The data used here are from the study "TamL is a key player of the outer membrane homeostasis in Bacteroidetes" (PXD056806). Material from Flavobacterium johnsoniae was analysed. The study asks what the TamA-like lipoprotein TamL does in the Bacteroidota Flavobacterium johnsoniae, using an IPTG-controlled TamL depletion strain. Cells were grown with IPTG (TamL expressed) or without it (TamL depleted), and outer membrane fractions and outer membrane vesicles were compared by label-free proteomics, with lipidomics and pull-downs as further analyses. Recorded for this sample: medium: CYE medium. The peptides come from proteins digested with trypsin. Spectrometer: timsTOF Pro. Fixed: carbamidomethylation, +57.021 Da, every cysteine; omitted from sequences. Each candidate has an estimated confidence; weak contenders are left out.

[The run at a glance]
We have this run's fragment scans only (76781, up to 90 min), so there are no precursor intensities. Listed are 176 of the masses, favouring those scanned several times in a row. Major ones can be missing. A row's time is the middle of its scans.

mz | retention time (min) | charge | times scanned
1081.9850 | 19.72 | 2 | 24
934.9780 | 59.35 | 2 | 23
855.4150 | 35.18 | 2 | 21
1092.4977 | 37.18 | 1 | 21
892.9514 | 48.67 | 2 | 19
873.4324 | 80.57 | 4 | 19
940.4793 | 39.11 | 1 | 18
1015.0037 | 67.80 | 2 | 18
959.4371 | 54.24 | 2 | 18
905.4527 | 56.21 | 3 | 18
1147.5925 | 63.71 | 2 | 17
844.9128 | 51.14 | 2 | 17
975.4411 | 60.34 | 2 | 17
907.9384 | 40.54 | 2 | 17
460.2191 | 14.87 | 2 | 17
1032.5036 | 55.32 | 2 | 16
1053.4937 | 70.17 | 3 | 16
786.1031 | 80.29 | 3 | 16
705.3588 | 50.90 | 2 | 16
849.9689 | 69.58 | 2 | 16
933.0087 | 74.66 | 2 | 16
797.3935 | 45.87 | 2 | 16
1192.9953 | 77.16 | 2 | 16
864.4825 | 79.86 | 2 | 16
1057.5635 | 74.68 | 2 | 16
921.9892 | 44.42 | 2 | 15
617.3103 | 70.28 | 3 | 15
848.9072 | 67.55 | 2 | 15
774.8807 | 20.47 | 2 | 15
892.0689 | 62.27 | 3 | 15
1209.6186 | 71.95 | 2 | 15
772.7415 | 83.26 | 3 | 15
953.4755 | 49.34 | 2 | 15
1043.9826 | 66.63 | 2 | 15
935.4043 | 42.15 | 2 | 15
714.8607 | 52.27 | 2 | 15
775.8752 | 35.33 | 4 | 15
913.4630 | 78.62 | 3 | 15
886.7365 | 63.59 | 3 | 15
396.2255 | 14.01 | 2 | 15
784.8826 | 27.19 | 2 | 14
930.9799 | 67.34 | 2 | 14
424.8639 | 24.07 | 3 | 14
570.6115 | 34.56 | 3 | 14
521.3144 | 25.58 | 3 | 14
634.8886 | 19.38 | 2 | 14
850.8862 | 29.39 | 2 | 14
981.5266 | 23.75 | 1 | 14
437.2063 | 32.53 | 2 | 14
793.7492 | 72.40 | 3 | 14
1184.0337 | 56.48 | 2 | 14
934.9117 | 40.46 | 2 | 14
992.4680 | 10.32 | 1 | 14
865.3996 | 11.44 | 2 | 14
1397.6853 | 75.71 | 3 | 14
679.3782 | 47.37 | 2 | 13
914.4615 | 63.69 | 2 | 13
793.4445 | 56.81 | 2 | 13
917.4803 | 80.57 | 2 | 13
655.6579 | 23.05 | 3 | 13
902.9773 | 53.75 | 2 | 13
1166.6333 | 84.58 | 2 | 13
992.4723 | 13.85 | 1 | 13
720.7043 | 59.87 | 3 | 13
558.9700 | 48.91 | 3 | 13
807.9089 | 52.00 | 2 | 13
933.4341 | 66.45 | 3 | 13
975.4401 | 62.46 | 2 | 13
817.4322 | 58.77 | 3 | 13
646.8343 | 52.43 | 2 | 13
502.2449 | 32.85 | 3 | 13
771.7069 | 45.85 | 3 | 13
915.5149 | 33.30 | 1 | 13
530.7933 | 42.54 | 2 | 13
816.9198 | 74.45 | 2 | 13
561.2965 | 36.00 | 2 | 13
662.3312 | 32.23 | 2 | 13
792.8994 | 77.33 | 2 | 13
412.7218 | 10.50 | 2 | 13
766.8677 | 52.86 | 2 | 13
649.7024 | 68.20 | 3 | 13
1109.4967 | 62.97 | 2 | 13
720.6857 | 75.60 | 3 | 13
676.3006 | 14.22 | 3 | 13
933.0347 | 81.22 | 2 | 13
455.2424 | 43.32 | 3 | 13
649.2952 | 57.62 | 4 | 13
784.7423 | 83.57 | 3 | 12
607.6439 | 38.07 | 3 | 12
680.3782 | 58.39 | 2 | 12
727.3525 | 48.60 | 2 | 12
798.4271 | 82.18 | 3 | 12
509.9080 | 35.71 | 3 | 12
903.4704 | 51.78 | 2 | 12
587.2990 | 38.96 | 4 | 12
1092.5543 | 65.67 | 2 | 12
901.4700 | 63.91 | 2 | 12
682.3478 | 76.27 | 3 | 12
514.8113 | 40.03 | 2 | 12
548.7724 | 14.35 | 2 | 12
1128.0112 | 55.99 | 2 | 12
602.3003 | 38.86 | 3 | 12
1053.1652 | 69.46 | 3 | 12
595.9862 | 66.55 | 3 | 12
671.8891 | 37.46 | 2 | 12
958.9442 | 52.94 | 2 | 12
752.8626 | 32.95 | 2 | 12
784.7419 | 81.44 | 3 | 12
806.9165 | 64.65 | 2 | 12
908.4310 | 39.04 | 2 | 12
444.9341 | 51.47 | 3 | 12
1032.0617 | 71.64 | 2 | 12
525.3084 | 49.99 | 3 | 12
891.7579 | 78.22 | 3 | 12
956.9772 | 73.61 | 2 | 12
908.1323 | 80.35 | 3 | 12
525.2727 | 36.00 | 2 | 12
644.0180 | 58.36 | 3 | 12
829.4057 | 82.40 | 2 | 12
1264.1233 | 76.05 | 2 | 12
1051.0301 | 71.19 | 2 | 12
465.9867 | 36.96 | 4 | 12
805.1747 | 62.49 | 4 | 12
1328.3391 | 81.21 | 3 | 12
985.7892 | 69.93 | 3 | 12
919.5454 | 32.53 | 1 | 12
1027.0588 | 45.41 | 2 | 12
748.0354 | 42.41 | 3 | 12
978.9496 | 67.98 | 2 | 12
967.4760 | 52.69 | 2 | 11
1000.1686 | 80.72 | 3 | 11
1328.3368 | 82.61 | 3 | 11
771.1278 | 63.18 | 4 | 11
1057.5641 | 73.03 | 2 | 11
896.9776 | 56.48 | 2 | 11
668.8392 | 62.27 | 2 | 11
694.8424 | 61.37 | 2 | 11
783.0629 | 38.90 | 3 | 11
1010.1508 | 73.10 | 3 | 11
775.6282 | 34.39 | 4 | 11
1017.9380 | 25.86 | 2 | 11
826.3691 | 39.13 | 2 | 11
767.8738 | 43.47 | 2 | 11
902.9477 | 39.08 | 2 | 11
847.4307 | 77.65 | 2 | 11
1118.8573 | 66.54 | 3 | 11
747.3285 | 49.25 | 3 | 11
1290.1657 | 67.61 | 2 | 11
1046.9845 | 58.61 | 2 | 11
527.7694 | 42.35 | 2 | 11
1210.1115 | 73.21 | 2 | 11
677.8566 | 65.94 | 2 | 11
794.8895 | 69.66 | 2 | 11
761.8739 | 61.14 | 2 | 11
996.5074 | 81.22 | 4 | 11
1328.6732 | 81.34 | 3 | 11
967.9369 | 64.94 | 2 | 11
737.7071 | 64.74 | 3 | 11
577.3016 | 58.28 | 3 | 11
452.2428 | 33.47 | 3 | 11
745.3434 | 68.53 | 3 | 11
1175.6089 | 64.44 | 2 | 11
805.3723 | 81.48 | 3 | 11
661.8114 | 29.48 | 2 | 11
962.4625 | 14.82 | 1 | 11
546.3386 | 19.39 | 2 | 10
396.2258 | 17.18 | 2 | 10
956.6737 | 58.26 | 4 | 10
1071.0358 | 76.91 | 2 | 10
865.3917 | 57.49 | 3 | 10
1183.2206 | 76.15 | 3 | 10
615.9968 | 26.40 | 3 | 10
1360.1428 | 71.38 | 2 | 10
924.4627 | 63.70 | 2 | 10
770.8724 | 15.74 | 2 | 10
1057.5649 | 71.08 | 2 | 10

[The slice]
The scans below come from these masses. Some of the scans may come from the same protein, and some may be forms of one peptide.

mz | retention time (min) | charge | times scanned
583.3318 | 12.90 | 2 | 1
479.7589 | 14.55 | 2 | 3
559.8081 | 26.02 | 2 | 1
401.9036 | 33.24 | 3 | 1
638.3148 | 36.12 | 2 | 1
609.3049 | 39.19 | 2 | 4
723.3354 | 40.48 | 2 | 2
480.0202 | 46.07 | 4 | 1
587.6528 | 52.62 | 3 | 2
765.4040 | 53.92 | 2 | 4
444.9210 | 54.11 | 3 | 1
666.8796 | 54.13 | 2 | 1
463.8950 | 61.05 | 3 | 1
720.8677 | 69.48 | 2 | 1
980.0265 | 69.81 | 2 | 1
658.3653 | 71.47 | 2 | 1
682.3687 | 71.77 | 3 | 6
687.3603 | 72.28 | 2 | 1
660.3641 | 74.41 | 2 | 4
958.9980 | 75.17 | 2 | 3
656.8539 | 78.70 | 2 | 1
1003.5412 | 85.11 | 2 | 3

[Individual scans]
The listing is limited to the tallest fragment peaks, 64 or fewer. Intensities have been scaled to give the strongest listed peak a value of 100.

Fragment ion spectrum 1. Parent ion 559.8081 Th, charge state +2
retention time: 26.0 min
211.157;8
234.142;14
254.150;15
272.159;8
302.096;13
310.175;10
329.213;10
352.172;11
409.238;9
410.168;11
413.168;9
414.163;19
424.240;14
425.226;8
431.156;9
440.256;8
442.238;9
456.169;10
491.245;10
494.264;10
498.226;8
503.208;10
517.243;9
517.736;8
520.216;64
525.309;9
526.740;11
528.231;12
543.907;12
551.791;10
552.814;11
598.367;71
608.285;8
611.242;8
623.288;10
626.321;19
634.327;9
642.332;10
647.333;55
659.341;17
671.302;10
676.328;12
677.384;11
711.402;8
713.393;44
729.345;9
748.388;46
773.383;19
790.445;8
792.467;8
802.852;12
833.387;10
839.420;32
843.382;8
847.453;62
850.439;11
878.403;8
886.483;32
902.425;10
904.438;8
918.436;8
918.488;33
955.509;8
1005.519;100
Best candidate: ISAVTDSQLGK (confident)
Peak identities:
| m/z | ion |
|---|---|
| 254.150 | b3-H2O |
| 272.159 | b3 |
| 494.264 | y10-H2O++ |
| 647.333 | y6 |
| 748.388 | y7 |
| 847.453 | y8 |
| 918.488 | y9 |
| 1005.519 | y10 |

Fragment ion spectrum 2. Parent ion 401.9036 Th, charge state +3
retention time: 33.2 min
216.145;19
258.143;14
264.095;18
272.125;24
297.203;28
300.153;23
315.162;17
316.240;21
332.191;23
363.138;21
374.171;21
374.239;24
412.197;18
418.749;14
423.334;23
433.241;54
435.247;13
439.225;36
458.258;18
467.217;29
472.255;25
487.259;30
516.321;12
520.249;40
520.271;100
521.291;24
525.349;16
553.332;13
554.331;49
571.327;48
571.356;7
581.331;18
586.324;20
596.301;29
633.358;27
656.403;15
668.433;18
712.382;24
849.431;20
Best candidate: IKITDLSTGQK (confident)
Peak identities:
| m/z | ion |
|---|---|
| 258.143 | y2-NH3 |
| 315.162 | y3-NH3 |
| 332.191 | y3 |
| 433.241 | y4 |
| 458.258 | int KITD |
| 520.271 | y5 |
| 553.332 | b5-H2O |
| 571.356 | b5 |
| 633.358 | y6 |
| 849.431 | y8 |

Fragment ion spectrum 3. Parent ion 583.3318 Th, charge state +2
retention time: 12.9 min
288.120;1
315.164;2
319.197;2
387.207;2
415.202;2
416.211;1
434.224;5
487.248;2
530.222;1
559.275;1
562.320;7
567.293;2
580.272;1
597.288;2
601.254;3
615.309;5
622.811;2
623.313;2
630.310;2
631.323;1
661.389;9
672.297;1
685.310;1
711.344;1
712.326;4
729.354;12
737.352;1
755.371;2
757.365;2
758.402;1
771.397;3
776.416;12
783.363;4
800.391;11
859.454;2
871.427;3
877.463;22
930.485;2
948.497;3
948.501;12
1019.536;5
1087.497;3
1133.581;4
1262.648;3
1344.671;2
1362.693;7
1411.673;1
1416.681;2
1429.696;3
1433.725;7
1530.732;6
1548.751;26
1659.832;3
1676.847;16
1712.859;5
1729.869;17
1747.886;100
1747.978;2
Best candidate: no reliable match
Several fragments fit a peptide of similar m/z: AKDATQNAATDVKDATK (3+, m/z 583.30): b3 315.164, y3 319.197, y4 434.224, b5 487.248, y5 562.320, b6 615.309, y6 661.389, b7 729.354, y7 776.416, b8 800.391, b9 871.427, y8 877.463, y9 948.501, y10 1019.536, b11 1087.497, y11 1133.581, y13 1362.693, b14 1429.696, y14 1433.725, y15 1548.751, y16 1676.847

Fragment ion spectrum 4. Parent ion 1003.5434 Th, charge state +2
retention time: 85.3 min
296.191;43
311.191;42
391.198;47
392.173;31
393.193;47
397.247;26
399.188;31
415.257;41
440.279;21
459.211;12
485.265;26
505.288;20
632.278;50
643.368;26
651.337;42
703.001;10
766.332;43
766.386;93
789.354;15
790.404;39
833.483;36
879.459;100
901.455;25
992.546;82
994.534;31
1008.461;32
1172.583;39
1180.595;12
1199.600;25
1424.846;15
Best candidate: LISLTDEELLIDFLDTR (confident)
Peak identities:
| m/z | ion |
|---|---|
| 296.191 | b3-H2O |
| 391.198 | y3 |
| 415.257 | int ISLT |
| 459.211 | int LTDE |
| 485.265 | int EELL |
| 643.368 | b6 |
| 651.337 | y5 |
| 766.386 | y6 |
| 790.404 | y13++ |
| 879.459 | y7 |
| 901.455 | b8 |
| 992.546 | y8 |
| 994.534 | parent-H2O++ |

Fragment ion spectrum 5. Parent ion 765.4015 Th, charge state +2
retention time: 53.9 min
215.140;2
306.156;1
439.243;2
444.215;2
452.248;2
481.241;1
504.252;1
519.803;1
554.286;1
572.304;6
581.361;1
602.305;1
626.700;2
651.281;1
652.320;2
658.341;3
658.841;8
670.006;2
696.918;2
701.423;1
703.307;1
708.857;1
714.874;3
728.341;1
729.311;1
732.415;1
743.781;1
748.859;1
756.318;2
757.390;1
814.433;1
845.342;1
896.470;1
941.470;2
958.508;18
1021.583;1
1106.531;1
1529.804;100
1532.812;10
Best candidate: TLNDKPELLAEMR (confident)
Peak identities:
| m/z | ion |
|---|---|
| 215.140 | b2 |
| 306.156 | y2 |
| 444.215 | b4 |
| 554.286 | b5-H2O |
| 572.304 | b5 |
| 602.305 | y5-NH3 |
| 652.320 | b6-NH3 |
| 658.341 | y11++ |
| 714.874 | y12++ |
| 732.415 | y6 |
| 941.470 | y8-NH3 |
| 958.508 | y8 |
| 1529.804 | parent |

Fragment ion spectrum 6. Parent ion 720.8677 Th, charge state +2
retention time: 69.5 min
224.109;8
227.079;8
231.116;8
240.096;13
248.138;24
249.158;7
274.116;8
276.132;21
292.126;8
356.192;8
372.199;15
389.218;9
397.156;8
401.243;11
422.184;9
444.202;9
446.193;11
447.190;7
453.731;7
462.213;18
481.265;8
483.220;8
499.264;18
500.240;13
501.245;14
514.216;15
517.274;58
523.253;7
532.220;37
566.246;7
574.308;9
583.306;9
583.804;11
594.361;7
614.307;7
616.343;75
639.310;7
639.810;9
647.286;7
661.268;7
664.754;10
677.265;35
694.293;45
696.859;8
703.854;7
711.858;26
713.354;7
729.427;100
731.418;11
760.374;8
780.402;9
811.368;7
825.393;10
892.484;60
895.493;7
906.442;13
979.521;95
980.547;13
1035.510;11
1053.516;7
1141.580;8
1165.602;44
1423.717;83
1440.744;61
Best candidate: QFWSYLVQQNK (confident)
Peak identities:
| m/z | ion |
|---|---|
| 248.138 | a2 |
| 274.116 | int WS |
| 276.132 | b2 |
| 356.192 | int VQQ |
| 389.218 | y3 |
| 444.202 | b3-H2O |
| 462.213 | b3 |
| 481.265 | y8-H2O++ |
| 499.264 | y4-H2O |
| 517.274 | y4 |
| 532.220 | b4-NH3 |
| 583.306 | y9++ |
| 583.804 | y9++ iso1 |
| 616.343 | y5 |
| 694.293 | b5-H2O |
| 711.858 | parent-H2O++ |
| 729.427 | y6 |
| 825.393 | b6 |
| 892.484 | y7 |
| 979.521 | y8 |
| 1165.602 | y9 |

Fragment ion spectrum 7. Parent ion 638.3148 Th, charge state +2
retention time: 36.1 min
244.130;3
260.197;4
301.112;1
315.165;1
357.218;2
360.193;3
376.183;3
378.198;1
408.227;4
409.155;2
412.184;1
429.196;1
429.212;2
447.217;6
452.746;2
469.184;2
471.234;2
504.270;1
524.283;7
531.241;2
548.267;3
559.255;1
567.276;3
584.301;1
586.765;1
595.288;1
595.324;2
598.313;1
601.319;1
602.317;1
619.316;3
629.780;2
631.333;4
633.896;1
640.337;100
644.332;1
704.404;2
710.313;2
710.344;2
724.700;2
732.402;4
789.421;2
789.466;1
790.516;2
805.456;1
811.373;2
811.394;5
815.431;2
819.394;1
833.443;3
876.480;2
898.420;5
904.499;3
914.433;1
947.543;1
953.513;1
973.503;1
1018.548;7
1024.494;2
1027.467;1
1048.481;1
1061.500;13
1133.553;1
Best candidate: TLYSTDASVYR (confident)
Peak identities:
| m/z | ion |
|---|---|
| 360.193 | b3-H2O |
| 378.198 | b3 |
| 447.217 | b4-H2O |
| 524.283 | y4 |
| 531.241 | y9++ |
| 548.267 | b5-H2O |
| 595.324 | y5 |
| 710.344 | y6 |
| 811.394 | y7 |
| 898.420 | y8 |
| 1061.500 | y9 |

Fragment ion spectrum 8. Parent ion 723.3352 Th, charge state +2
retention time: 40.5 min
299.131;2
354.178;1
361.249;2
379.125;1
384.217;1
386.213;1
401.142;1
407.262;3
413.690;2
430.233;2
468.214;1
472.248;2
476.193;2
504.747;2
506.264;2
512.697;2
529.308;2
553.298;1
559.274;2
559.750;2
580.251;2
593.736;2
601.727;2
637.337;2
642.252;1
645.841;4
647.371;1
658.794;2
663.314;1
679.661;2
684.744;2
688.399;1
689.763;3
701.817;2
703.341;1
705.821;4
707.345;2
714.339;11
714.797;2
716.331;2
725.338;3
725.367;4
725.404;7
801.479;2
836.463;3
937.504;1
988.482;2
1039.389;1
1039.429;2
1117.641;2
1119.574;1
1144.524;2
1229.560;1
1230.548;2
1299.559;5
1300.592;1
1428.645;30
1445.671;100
Best candidate: not identified

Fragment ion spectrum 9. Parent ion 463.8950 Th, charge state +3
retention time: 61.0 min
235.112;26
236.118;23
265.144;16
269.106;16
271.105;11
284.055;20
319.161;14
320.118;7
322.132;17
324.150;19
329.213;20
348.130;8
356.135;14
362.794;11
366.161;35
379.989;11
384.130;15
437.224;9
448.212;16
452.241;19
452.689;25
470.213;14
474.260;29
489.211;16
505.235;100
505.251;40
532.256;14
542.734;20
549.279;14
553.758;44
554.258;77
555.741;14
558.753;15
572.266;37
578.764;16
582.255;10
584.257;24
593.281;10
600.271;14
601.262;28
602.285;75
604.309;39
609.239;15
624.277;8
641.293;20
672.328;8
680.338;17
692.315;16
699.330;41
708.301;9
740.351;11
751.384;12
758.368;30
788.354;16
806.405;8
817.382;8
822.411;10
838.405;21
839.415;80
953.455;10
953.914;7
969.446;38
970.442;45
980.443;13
Best candidate: SVPHMSFVWGDK (confident)
Peak identities:
| m/z | ion |
|---|---|
| 319.161 | y3 |
| 356.135 | int HMS |
| 366.161 | int PHM |
| 505.235 | y4 |
| 553.758 | y9++ |
| 593.281 | y10-H2O++ |
| 602.285 | y10++ |
| 604.309 | y5 |
| 699.330 | int PHMSFV |
| 751.384 | y6 |
| 838.405 | y7 |
| 969.446 | y8 |
| 970.442 | y8 iso1 |

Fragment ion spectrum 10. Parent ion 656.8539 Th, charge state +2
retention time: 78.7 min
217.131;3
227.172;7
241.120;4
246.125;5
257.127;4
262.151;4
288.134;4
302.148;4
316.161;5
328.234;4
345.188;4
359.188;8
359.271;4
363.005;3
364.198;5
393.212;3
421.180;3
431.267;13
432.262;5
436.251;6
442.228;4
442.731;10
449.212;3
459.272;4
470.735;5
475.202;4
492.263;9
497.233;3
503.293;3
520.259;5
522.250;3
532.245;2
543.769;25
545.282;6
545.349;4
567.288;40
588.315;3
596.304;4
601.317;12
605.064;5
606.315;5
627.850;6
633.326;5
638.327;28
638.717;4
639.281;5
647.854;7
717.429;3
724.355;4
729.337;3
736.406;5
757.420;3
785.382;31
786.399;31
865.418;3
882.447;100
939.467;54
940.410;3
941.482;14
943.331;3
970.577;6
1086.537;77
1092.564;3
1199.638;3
Best candidate: LLFGPFAGFSTR (confident)
Peak identities:
| m/z | ion |
|---|---|
| 227.172 | b2 |
| 302.148 | int FGP |
| 345.188 | y3-H2O |
| 431.267 | b4 |
| 492.263 | y4-H2O |
| 520.259 | int PFAGF |
| 543.769 | y10++ |
| 567.288 | y5 |
| 638.327 | y6 |
| 647.854 | parent-H2O++ |
| 785.382 | y7 |
| 865.418 | y8-NH3 |
| 882.447 | y8 |
| 939.467 | y9 |
| 1086.537 | y10 |
| 1199.638 | y11 |

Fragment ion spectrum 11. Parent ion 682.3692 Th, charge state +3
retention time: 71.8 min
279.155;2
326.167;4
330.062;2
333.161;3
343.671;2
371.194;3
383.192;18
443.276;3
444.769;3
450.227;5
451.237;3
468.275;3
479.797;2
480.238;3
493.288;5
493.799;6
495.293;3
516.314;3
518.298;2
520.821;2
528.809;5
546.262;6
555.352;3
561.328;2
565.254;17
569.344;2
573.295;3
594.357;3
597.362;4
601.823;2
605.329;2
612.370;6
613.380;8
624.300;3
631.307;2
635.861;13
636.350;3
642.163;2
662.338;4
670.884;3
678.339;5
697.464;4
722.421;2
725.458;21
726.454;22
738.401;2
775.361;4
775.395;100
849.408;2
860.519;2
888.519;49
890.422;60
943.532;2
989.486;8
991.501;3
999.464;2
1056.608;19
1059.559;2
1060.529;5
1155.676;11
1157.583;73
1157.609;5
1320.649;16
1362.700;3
Best candidate: KIAELGIYPAVDPLDSTSR (confident)
Peak identities:
| m/z | ion |
|---|---|
| 371.194 | int AELG |
| 383.192 | int PAVD |
| 444.769 | b8++ |
| 450.227 | y4 |
| 493.288 | b9++ |
| 528.809 | b10++ |
| 555.352 | b5 |
| 565.254 | y5 |
| 569.344 | b11-H2O++ |
| 594.357 | b6-H2O |
| 612.370 | b6 |
| 635.861 | b12++ |
| 678.339 | y6 |
| 697.464 | a7 |
| 725.458 | b7 |
| 775.395 | y7 |
| 860.519 | a8 |
| 888.519 | b8 |
| 890.422 | y8 |
| 989.486 | y9 |
| 1056.608 | b10 |
| 1060.529 | y10 |
| 1155.676 | b11 |
| 1157.583 | y11 |
| 1320.649 | y12 |

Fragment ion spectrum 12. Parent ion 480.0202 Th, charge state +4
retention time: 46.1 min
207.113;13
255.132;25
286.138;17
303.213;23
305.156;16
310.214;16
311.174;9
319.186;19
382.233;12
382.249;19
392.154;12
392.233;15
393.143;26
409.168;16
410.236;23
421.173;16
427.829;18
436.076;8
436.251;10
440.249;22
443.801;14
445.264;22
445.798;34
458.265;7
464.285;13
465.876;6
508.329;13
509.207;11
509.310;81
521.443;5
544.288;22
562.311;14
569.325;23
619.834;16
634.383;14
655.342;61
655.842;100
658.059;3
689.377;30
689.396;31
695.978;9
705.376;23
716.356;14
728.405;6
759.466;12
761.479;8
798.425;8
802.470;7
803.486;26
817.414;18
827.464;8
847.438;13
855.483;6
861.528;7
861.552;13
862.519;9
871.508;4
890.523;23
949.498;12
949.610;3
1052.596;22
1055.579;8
Best candidate: VGGPVVVADAYSLKEEKR (confident)
Peak identities:
| m/z | ion |
|---|---|
| 303.213 | y2 |
| 311.174 | b4 |
| 382.249 | a5 |
| 392.233 | b5-H2O |
| 410.236 | b5 |
| 421.173 | int ADAY |
| 436.251 | y7-H2O++ |
| 445.264 | y7++ |
| 458.265 | int SLKE |
| 509.310 | b6 |
| 562.311 | y9++ |
| 619.834 | y10++ |
| 655.342 | y11++ |
| 689.396 | y5 |
| 802.470 | y6 |
| 871.508 | y7-H2O |

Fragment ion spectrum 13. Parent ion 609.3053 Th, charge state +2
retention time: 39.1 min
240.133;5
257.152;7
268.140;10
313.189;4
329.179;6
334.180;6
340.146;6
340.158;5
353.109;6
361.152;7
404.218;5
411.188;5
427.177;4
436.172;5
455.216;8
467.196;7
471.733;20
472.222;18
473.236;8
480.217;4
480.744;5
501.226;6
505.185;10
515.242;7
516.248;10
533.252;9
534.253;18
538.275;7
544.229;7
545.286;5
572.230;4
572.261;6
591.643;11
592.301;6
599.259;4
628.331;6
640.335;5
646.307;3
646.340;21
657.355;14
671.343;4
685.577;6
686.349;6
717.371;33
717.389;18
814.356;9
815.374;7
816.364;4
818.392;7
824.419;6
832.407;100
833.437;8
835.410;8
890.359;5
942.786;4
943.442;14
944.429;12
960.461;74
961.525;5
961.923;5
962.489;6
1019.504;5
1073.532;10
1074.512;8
Best candidate: GSIQDAIEAGEK (confident)
Peak identities:
| m/z | ion |
|---|---|
| 240.133 | b3-H2O |
| 329.179 | int SIQ |
| 404.218 | y4 |
| 471.733 | y9-H2O++ |
| 472.222 | y9-NH3++ |
| 473.236 | a5 |
| 480.744 | y9++ |
| 501.226 | b5 |
| 515.242 | y5-H2O |
| 533.252 | y5 |
| 572.261 | b6 |
| 628.331 | y6-H2O |
| 646.340 | y6 |
| 717.371 | y7 |
| 815.374 | y8-NH3 |
| 832.407 | y8 |
| 943.442 | y9-NH3 |
| 960.461 | y9 |
| 1073.532 | y10 |

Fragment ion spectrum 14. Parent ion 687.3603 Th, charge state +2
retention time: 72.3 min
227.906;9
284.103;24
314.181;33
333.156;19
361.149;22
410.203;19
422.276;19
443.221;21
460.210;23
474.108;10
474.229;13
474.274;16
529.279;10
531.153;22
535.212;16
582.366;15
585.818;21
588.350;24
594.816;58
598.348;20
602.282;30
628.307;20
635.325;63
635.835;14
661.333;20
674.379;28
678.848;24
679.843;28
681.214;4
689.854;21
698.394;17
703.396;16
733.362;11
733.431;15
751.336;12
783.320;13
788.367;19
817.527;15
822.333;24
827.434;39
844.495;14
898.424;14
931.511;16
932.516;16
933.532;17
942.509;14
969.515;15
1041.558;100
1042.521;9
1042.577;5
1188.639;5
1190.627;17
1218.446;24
Best candidate: NAFTIEEFFKK (confident)
Peak identities:
| m/z | ion |
|---|---|
| 333.156 | b3 |
| 422.276 | y3 |
| 529.279 | b5-H2O |
| 585.818 | y9-H2O++ |
| 594.816 | y9++ |
| 678.848 | parent-NH3++ |
| 698.394 | y5 |
| 827.434 | y6 |
| 1041.558 | y8 |
| 1188.639 | y9 |

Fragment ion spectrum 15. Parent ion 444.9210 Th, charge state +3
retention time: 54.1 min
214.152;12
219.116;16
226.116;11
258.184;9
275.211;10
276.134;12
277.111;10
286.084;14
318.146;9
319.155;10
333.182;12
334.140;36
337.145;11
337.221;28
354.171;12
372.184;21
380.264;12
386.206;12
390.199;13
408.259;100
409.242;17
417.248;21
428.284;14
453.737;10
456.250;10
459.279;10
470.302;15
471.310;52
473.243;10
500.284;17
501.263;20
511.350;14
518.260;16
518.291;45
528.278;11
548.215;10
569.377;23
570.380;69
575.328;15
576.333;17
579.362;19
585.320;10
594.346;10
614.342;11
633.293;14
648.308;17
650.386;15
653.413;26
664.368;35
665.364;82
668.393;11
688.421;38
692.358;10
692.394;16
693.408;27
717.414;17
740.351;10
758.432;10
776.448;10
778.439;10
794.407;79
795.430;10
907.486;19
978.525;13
Best candidate: QLIAIEFQDKK (confident)
Peak identities:
| m/z | ion |
|---|---|
| 214.152 | a2 |
| 258.184 | y2-NH3 |
| 275.211 | y2 |
| 333.182 | y5++ |
| 337.221 | b3-H2O |
| 390.199 | int IEF |
| 408.259 | b4-H2O |
| 409.242 | b4-NH3 |
| 500.284 | y4-H2O |
| 501.263 | y4-NH3 |
| 518.260 | int IEFQ |
| 518.291 | y4 |
| 585.320 | b10-NH3++ |
| 594.346 | y10-NH3++ |
| 650.386 | b6-H2O |
| 665.364 | y5 |
| 668.393 | b6 |
| 794.407 | y6 |
| 907.486 | y7 |
| 978.525 | y8 |

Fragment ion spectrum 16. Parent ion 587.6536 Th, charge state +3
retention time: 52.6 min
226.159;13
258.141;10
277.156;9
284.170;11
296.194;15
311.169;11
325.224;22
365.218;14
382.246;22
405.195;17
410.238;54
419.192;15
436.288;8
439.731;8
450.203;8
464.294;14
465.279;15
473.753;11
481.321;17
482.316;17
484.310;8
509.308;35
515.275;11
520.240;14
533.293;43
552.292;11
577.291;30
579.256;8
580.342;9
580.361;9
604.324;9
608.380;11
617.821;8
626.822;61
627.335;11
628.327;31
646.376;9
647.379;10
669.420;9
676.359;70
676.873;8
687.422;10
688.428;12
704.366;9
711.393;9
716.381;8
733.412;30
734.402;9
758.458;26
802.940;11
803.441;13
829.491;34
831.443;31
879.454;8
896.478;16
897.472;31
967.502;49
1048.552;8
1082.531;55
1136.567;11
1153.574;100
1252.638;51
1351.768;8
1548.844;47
Relative to scan 12, this peptide measures about 156.11 Da lighter. The peaks in common include scan 12's b4, b5 and b6. Shifted by that mass, divided by the ion's charge: scan 12's y5 to 533.293 (y4 here), y11++ to 577.291 (y10++ here).
Best candidate: VGGPVVVADAYSLKEEK (confident)
Peak identities:
| m/z | ion |
|---|---|
| 258.141 | y2-H2O |
| 311.169 | b4 |
| 382.246 | a5 |
| 405.195 | y3 |
| 410.238 | b5 |
| 439.731 | y7-H2O++ |
| 509.308 | b6 |
| 515.275 | y4-H2O |
| 533.293 | y4 |
| 577.291 | y10++ |
| 608.380 | b7 |
| 617.821 | y11-H2O++ |
| 626.822 | y11++ |
| 646.376 | y5 |
| 676.359 | y12++ |
| 716.381 | y6-NH3 |
| 733.412 | y6 |
| 734.402 | b15-H2O++ |
| 802.940 | y15++ |
| 803.441 | y15++ iso1 |
| 831.443 | y16++ |
| 879.454 | y7-NH3 |
| 896.478 | y7 |
| 967.502 | y8 |
| 1082.531 | y9 |
| 1136.567 | y10-NH3 |
| 1153.574 | y10 |
| 1252.638 | y11 |

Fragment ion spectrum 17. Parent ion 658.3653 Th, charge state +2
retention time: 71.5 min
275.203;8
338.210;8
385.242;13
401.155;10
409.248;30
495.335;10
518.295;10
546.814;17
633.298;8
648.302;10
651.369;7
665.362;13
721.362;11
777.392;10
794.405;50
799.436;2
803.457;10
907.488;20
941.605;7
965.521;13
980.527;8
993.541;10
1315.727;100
Against scan 15, the neutral mass is about 17.03 Da lighter. Recurring here: that scan's y2, y4, y5, y6 and y7. Moved by the same mass: scan 15's b6 to 651.369.
Best candidate: [Gln->pyro-Glu]-QLIAIEFQDKK (confident)
Peak identities:
| m/z | ion |
|---|---|
| 275.203 | y2 |
| 338.210 | b3 |
| 409.248 | b4 |
| 518.295 | y4 |
| 651.369 | b6 |
| 665.362 | y5 |
| 777.392 | y6-NH3 |
| 794.405 | y6 |
| 907.488 | y7 |
| 1315.727 | parent |

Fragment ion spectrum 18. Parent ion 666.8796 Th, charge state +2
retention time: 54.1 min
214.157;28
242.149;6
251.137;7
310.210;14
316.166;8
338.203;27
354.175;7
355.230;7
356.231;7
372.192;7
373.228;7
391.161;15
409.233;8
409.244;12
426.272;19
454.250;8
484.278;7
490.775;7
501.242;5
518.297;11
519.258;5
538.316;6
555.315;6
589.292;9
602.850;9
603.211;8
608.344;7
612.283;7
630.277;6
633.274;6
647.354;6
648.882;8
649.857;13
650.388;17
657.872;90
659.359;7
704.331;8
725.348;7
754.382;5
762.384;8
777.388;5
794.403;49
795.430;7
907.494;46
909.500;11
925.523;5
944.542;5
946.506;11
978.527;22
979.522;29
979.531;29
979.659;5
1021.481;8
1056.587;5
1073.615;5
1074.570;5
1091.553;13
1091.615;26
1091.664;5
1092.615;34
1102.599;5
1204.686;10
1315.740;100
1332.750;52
Same neutral mass as scan 15, at another charge and at about the same time. The peaks in common include scan 15's y4, y6, y7 and y8.
Best candidate: QLIAIEFQDKK (confident)
Peak identities:
| m/z | ion |
|---|---|
| 214.157 | a2 |
| 242.149 | b2 |
| 338.203 | b3-NH3 |
| 355.230 | b3 |
| 391.161 | int FQD |
| 409.244 | b4-NH3 |
| 426.272 | b4 |
| 454.250 | y7++ |
| 518.297 | y4 |
| 519.258 | int FQDK |
| 602.850 | y10++ |
| 647.354 | y5-H2O |
| 650.388 | b6-H2O |
| 657.872 | parent-H2O++ |
| 777.388 | y6-NH3 |
| 794.403 | y6 |
| 907.494 | y7 |
| 925.523 | b8-H2O |
| 978.527 | y8 |
| 1073.615 | y9-H2O |
| 1074.570 | y9-NH3 |
| 1091.615 | y9 |
| 1092.615 | y9 iso1 |
| 1204.686 | y10 |
| 1332.750 | parent |

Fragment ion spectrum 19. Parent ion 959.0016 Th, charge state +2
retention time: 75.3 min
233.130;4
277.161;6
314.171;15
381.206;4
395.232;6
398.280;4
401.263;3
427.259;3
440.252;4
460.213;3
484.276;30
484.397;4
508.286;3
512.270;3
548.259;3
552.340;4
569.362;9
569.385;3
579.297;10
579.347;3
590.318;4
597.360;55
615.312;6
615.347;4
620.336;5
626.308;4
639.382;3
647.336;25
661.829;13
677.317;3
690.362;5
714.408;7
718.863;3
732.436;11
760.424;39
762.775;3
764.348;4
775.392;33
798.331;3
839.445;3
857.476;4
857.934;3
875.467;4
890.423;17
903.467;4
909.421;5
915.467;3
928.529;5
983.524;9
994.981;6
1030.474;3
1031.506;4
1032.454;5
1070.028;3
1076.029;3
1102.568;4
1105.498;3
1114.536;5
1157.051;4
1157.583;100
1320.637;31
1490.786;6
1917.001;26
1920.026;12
Against scan 11, this peptide measures about 128.10 Da lighter. Recurring here: scan 11's y7, y8, y11 and y12. Moved by the same mass: scan 11's b5 to 427.259 (b4 here), b6 to 484.276 (b5 here), b7 to 597.360 (b6 here), b8 to 760.424 (b7 here).
Best candidate: IAELGIYPAVDPLDSTSR (confident)
Peak identities:
| m/z | ion |
|---|---|
| 314.171 | b3 |
| 427.259 | b4 |
| 484.276 | b5 |
| 569.362 | a6 |
| 579.297 | y11++ |
| 579.347 | b6-H2O |
| 597.360 | b6 |
| 760.424 | b7 |
| 775.392 | y7 |
| 857.476 | b8 |
| 857.934 | y16-H2O++ |
| 890.423 | y8 |
| 1157.583 | y11 |
| 1320.637 | y12 |
| 1917.001 | parent |

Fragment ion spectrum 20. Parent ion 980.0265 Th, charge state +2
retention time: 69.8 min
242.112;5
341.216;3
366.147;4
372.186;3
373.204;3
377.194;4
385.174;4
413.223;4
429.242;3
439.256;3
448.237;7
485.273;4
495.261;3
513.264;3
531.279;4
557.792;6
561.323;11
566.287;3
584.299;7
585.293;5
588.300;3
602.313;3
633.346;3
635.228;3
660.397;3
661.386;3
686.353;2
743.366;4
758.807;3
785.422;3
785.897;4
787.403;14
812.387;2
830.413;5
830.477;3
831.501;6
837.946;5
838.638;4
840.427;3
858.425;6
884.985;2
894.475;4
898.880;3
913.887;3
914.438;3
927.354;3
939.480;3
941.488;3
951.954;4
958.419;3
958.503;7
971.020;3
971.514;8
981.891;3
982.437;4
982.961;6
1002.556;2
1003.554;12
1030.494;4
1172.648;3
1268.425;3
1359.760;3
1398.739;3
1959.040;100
Best candidate: TAGTSLAGQAVGDGLVIDVSK (fairly confident)
Peak identities:
| m/z | ion |
|---|---|
| 448.237 | y4 |
| 513.264 | b6-H2O |
| 531.279 | b6 |
| 561.323 | y5 |
| 584.299 | b7-H2O |
| 602.313 | b7 |
| 660.397 | y6 |
| 787.403 | b9 |
| 840.427 | b10-H2O |
| 858.425 | b10 |
| 884.985 | y19-H2O++ |
| 939.480 | b11-H2O |
| 971.020 | parent-H2O++ |
| 971.514 | parent-NH3++ |
| 1002.556 | y10 |
| 1172.648 | y12 |
| 1398.739 | b16 |
| 1959.040 | parent |

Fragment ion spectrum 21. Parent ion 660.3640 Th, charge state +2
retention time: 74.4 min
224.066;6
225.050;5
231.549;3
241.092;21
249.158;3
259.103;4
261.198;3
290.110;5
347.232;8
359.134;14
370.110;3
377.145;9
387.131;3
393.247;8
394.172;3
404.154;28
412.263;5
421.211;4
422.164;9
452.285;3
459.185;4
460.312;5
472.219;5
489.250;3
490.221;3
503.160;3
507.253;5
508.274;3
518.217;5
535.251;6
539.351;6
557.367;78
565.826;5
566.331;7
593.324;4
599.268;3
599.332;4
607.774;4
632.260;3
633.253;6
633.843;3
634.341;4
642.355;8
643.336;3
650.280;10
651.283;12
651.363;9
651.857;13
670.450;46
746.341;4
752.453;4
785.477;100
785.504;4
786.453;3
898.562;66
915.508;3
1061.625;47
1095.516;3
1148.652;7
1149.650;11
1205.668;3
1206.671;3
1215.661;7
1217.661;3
Best candidate: NGSYLDLPLSIK (confident)
Peak identities:
| m/z | ion |
|---|---|
| 241.092 | b3-H2O |
| 259.103 | b3 |
| 347.232 | y3 |
| 393.247 | y7++ |
| 394.172 | a4 |
| 404.154 | b4-H2O |
| 421.211 | int GSYL |
| 422.164 | b4 |
| 460.312 | y4 |
| 507.253 | a5 |
| 535.251 | b5 |
| 539.351 | y5-H2O |
| 557.367 | y5 |
| 565.826 | y10-H2O++ |
| 566.331 | y10-H2O++ iso1 |
| 632.260 | b6-H2O |
| 633.253 | b6-NH3 |
| 650.280 | b6 |
| 651.363 | parent-H2O++ |
| 651.857 | parent-NH3++ |
| 670.450 | y6 |
| 746.341 | b7-NH3 |
| 785.477 | y7 |
| 898.562 | y8 |
| 1061.625 | y9 |
| 1148.652 | y10 |
| 1205.668 | y11 |
| 1206.671 | y11 iso1 |

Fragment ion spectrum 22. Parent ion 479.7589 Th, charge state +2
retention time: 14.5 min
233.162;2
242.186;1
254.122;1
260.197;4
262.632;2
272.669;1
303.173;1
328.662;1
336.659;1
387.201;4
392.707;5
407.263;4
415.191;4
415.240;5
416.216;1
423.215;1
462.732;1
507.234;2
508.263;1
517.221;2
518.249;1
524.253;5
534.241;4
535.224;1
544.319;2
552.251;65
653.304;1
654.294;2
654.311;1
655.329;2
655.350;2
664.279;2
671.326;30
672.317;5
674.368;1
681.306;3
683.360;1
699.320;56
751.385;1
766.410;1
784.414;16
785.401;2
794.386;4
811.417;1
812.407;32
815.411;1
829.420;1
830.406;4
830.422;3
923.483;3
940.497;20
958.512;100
Best candidate: no peptide assigned

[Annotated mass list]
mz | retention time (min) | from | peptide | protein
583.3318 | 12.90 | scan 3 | not assigned | -
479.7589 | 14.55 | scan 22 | not assigned | -
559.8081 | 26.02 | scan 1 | ISAVTDSQLGK | Putative metalloprotease (A0A1M5KTU8)
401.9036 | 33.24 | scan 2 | IKITDLSTGQK | mqo
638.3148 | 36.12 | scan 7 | TLYSTDASVYR | FAD-binding oxidoreductase (A0A1M5Q1C7)
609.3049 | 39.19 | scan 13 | GSIQDAIEAGEK | atpD
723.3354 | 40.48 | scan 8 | not assigned | -
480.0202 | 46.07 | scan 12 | VGGPVVVADAYSLKEEKR | PKD domain containing protein (A5FK25)
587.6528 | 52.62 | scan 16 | VGGPVVVADAYSLKEEK | PKD domain containing protein (A5FK25)
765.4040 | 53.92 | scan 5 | TLNDKPELLAEMR | mqo
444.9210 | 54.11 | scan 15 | QLIAIEFQDKK | Uncharacterized protein (A0A1M5JN60)
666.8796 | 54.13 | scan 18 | QLIAIEFQDKK | Uncharacterized protein (A0A1M5JN60)
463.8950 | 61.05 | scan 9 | SVPHMSFVWGDK | mqo
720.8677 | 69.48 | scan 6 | QFWSYLVQQNK | mqo
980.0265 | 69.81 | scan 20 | TAGTSLAGQAVGDGLVIDVSK | FAD-binding oxidoreductase (A0A1M5Q1C7)
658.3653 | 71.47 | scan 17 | [Gln->pyro-Glu]-QLIAIEFQDKK | Uncharacterized protein (A0A1M5JN60)
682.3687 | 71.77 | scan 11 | KIAELGIYPAVDPLDSTSR | atpD
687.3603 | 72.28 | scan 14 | NAFTIEEFFKK | FAD-binding oxidoreductase (A0A1M5Q1C7)
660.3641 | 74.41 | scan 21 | NGSYLDLPLSIK | mqo
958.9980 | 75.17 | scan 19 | IAELGIYPAVDPLDSTSR | atpD
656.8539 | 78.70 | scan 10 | LLFGPFAGFSTR | mqo
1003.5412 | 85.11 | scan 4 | LISLTDEELLIDFLDTR | Uncharacterized protein (A0A1M5JN60)

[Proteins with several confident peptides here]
- Scans 2, 5, 6, 9, 10 and 21: 6 peptides of Probable malate:quinone oxidoreductase (mqo, A5FGX2). These scans cover residues 95-105, 115-126, 224-234, 317-328, 332-343 and 475-487 of its 497 residues.
- Scans 4, 15, 17 and 18: 2 peptides of Uncharacterized protein (SAMN05444388_102620, A0A1M5JN60). These scans cover residues 7-17 and 117-133 of its 168 residues.
- Scans 7, 14 and 20: 3 peptides of FAD-binding oxidoreductase (SAMN05444388_106133, A0A1M5Q1C7). These scans cover residues 26-36, 69-89 and 834-844 of its 968 residues.
- Scans 11, 13 and 19: 3 peptides of ATP synthase subunit beta (atpD, A5FLS1). These scans cover residues 364-382 and 487-498 of its 503 residues.
- Scans 12 and 16: 2 peptides of PKD domain containing protein (Fjoh_1410, A5FK25). These scans cover residues 181-198 of its 439 residues.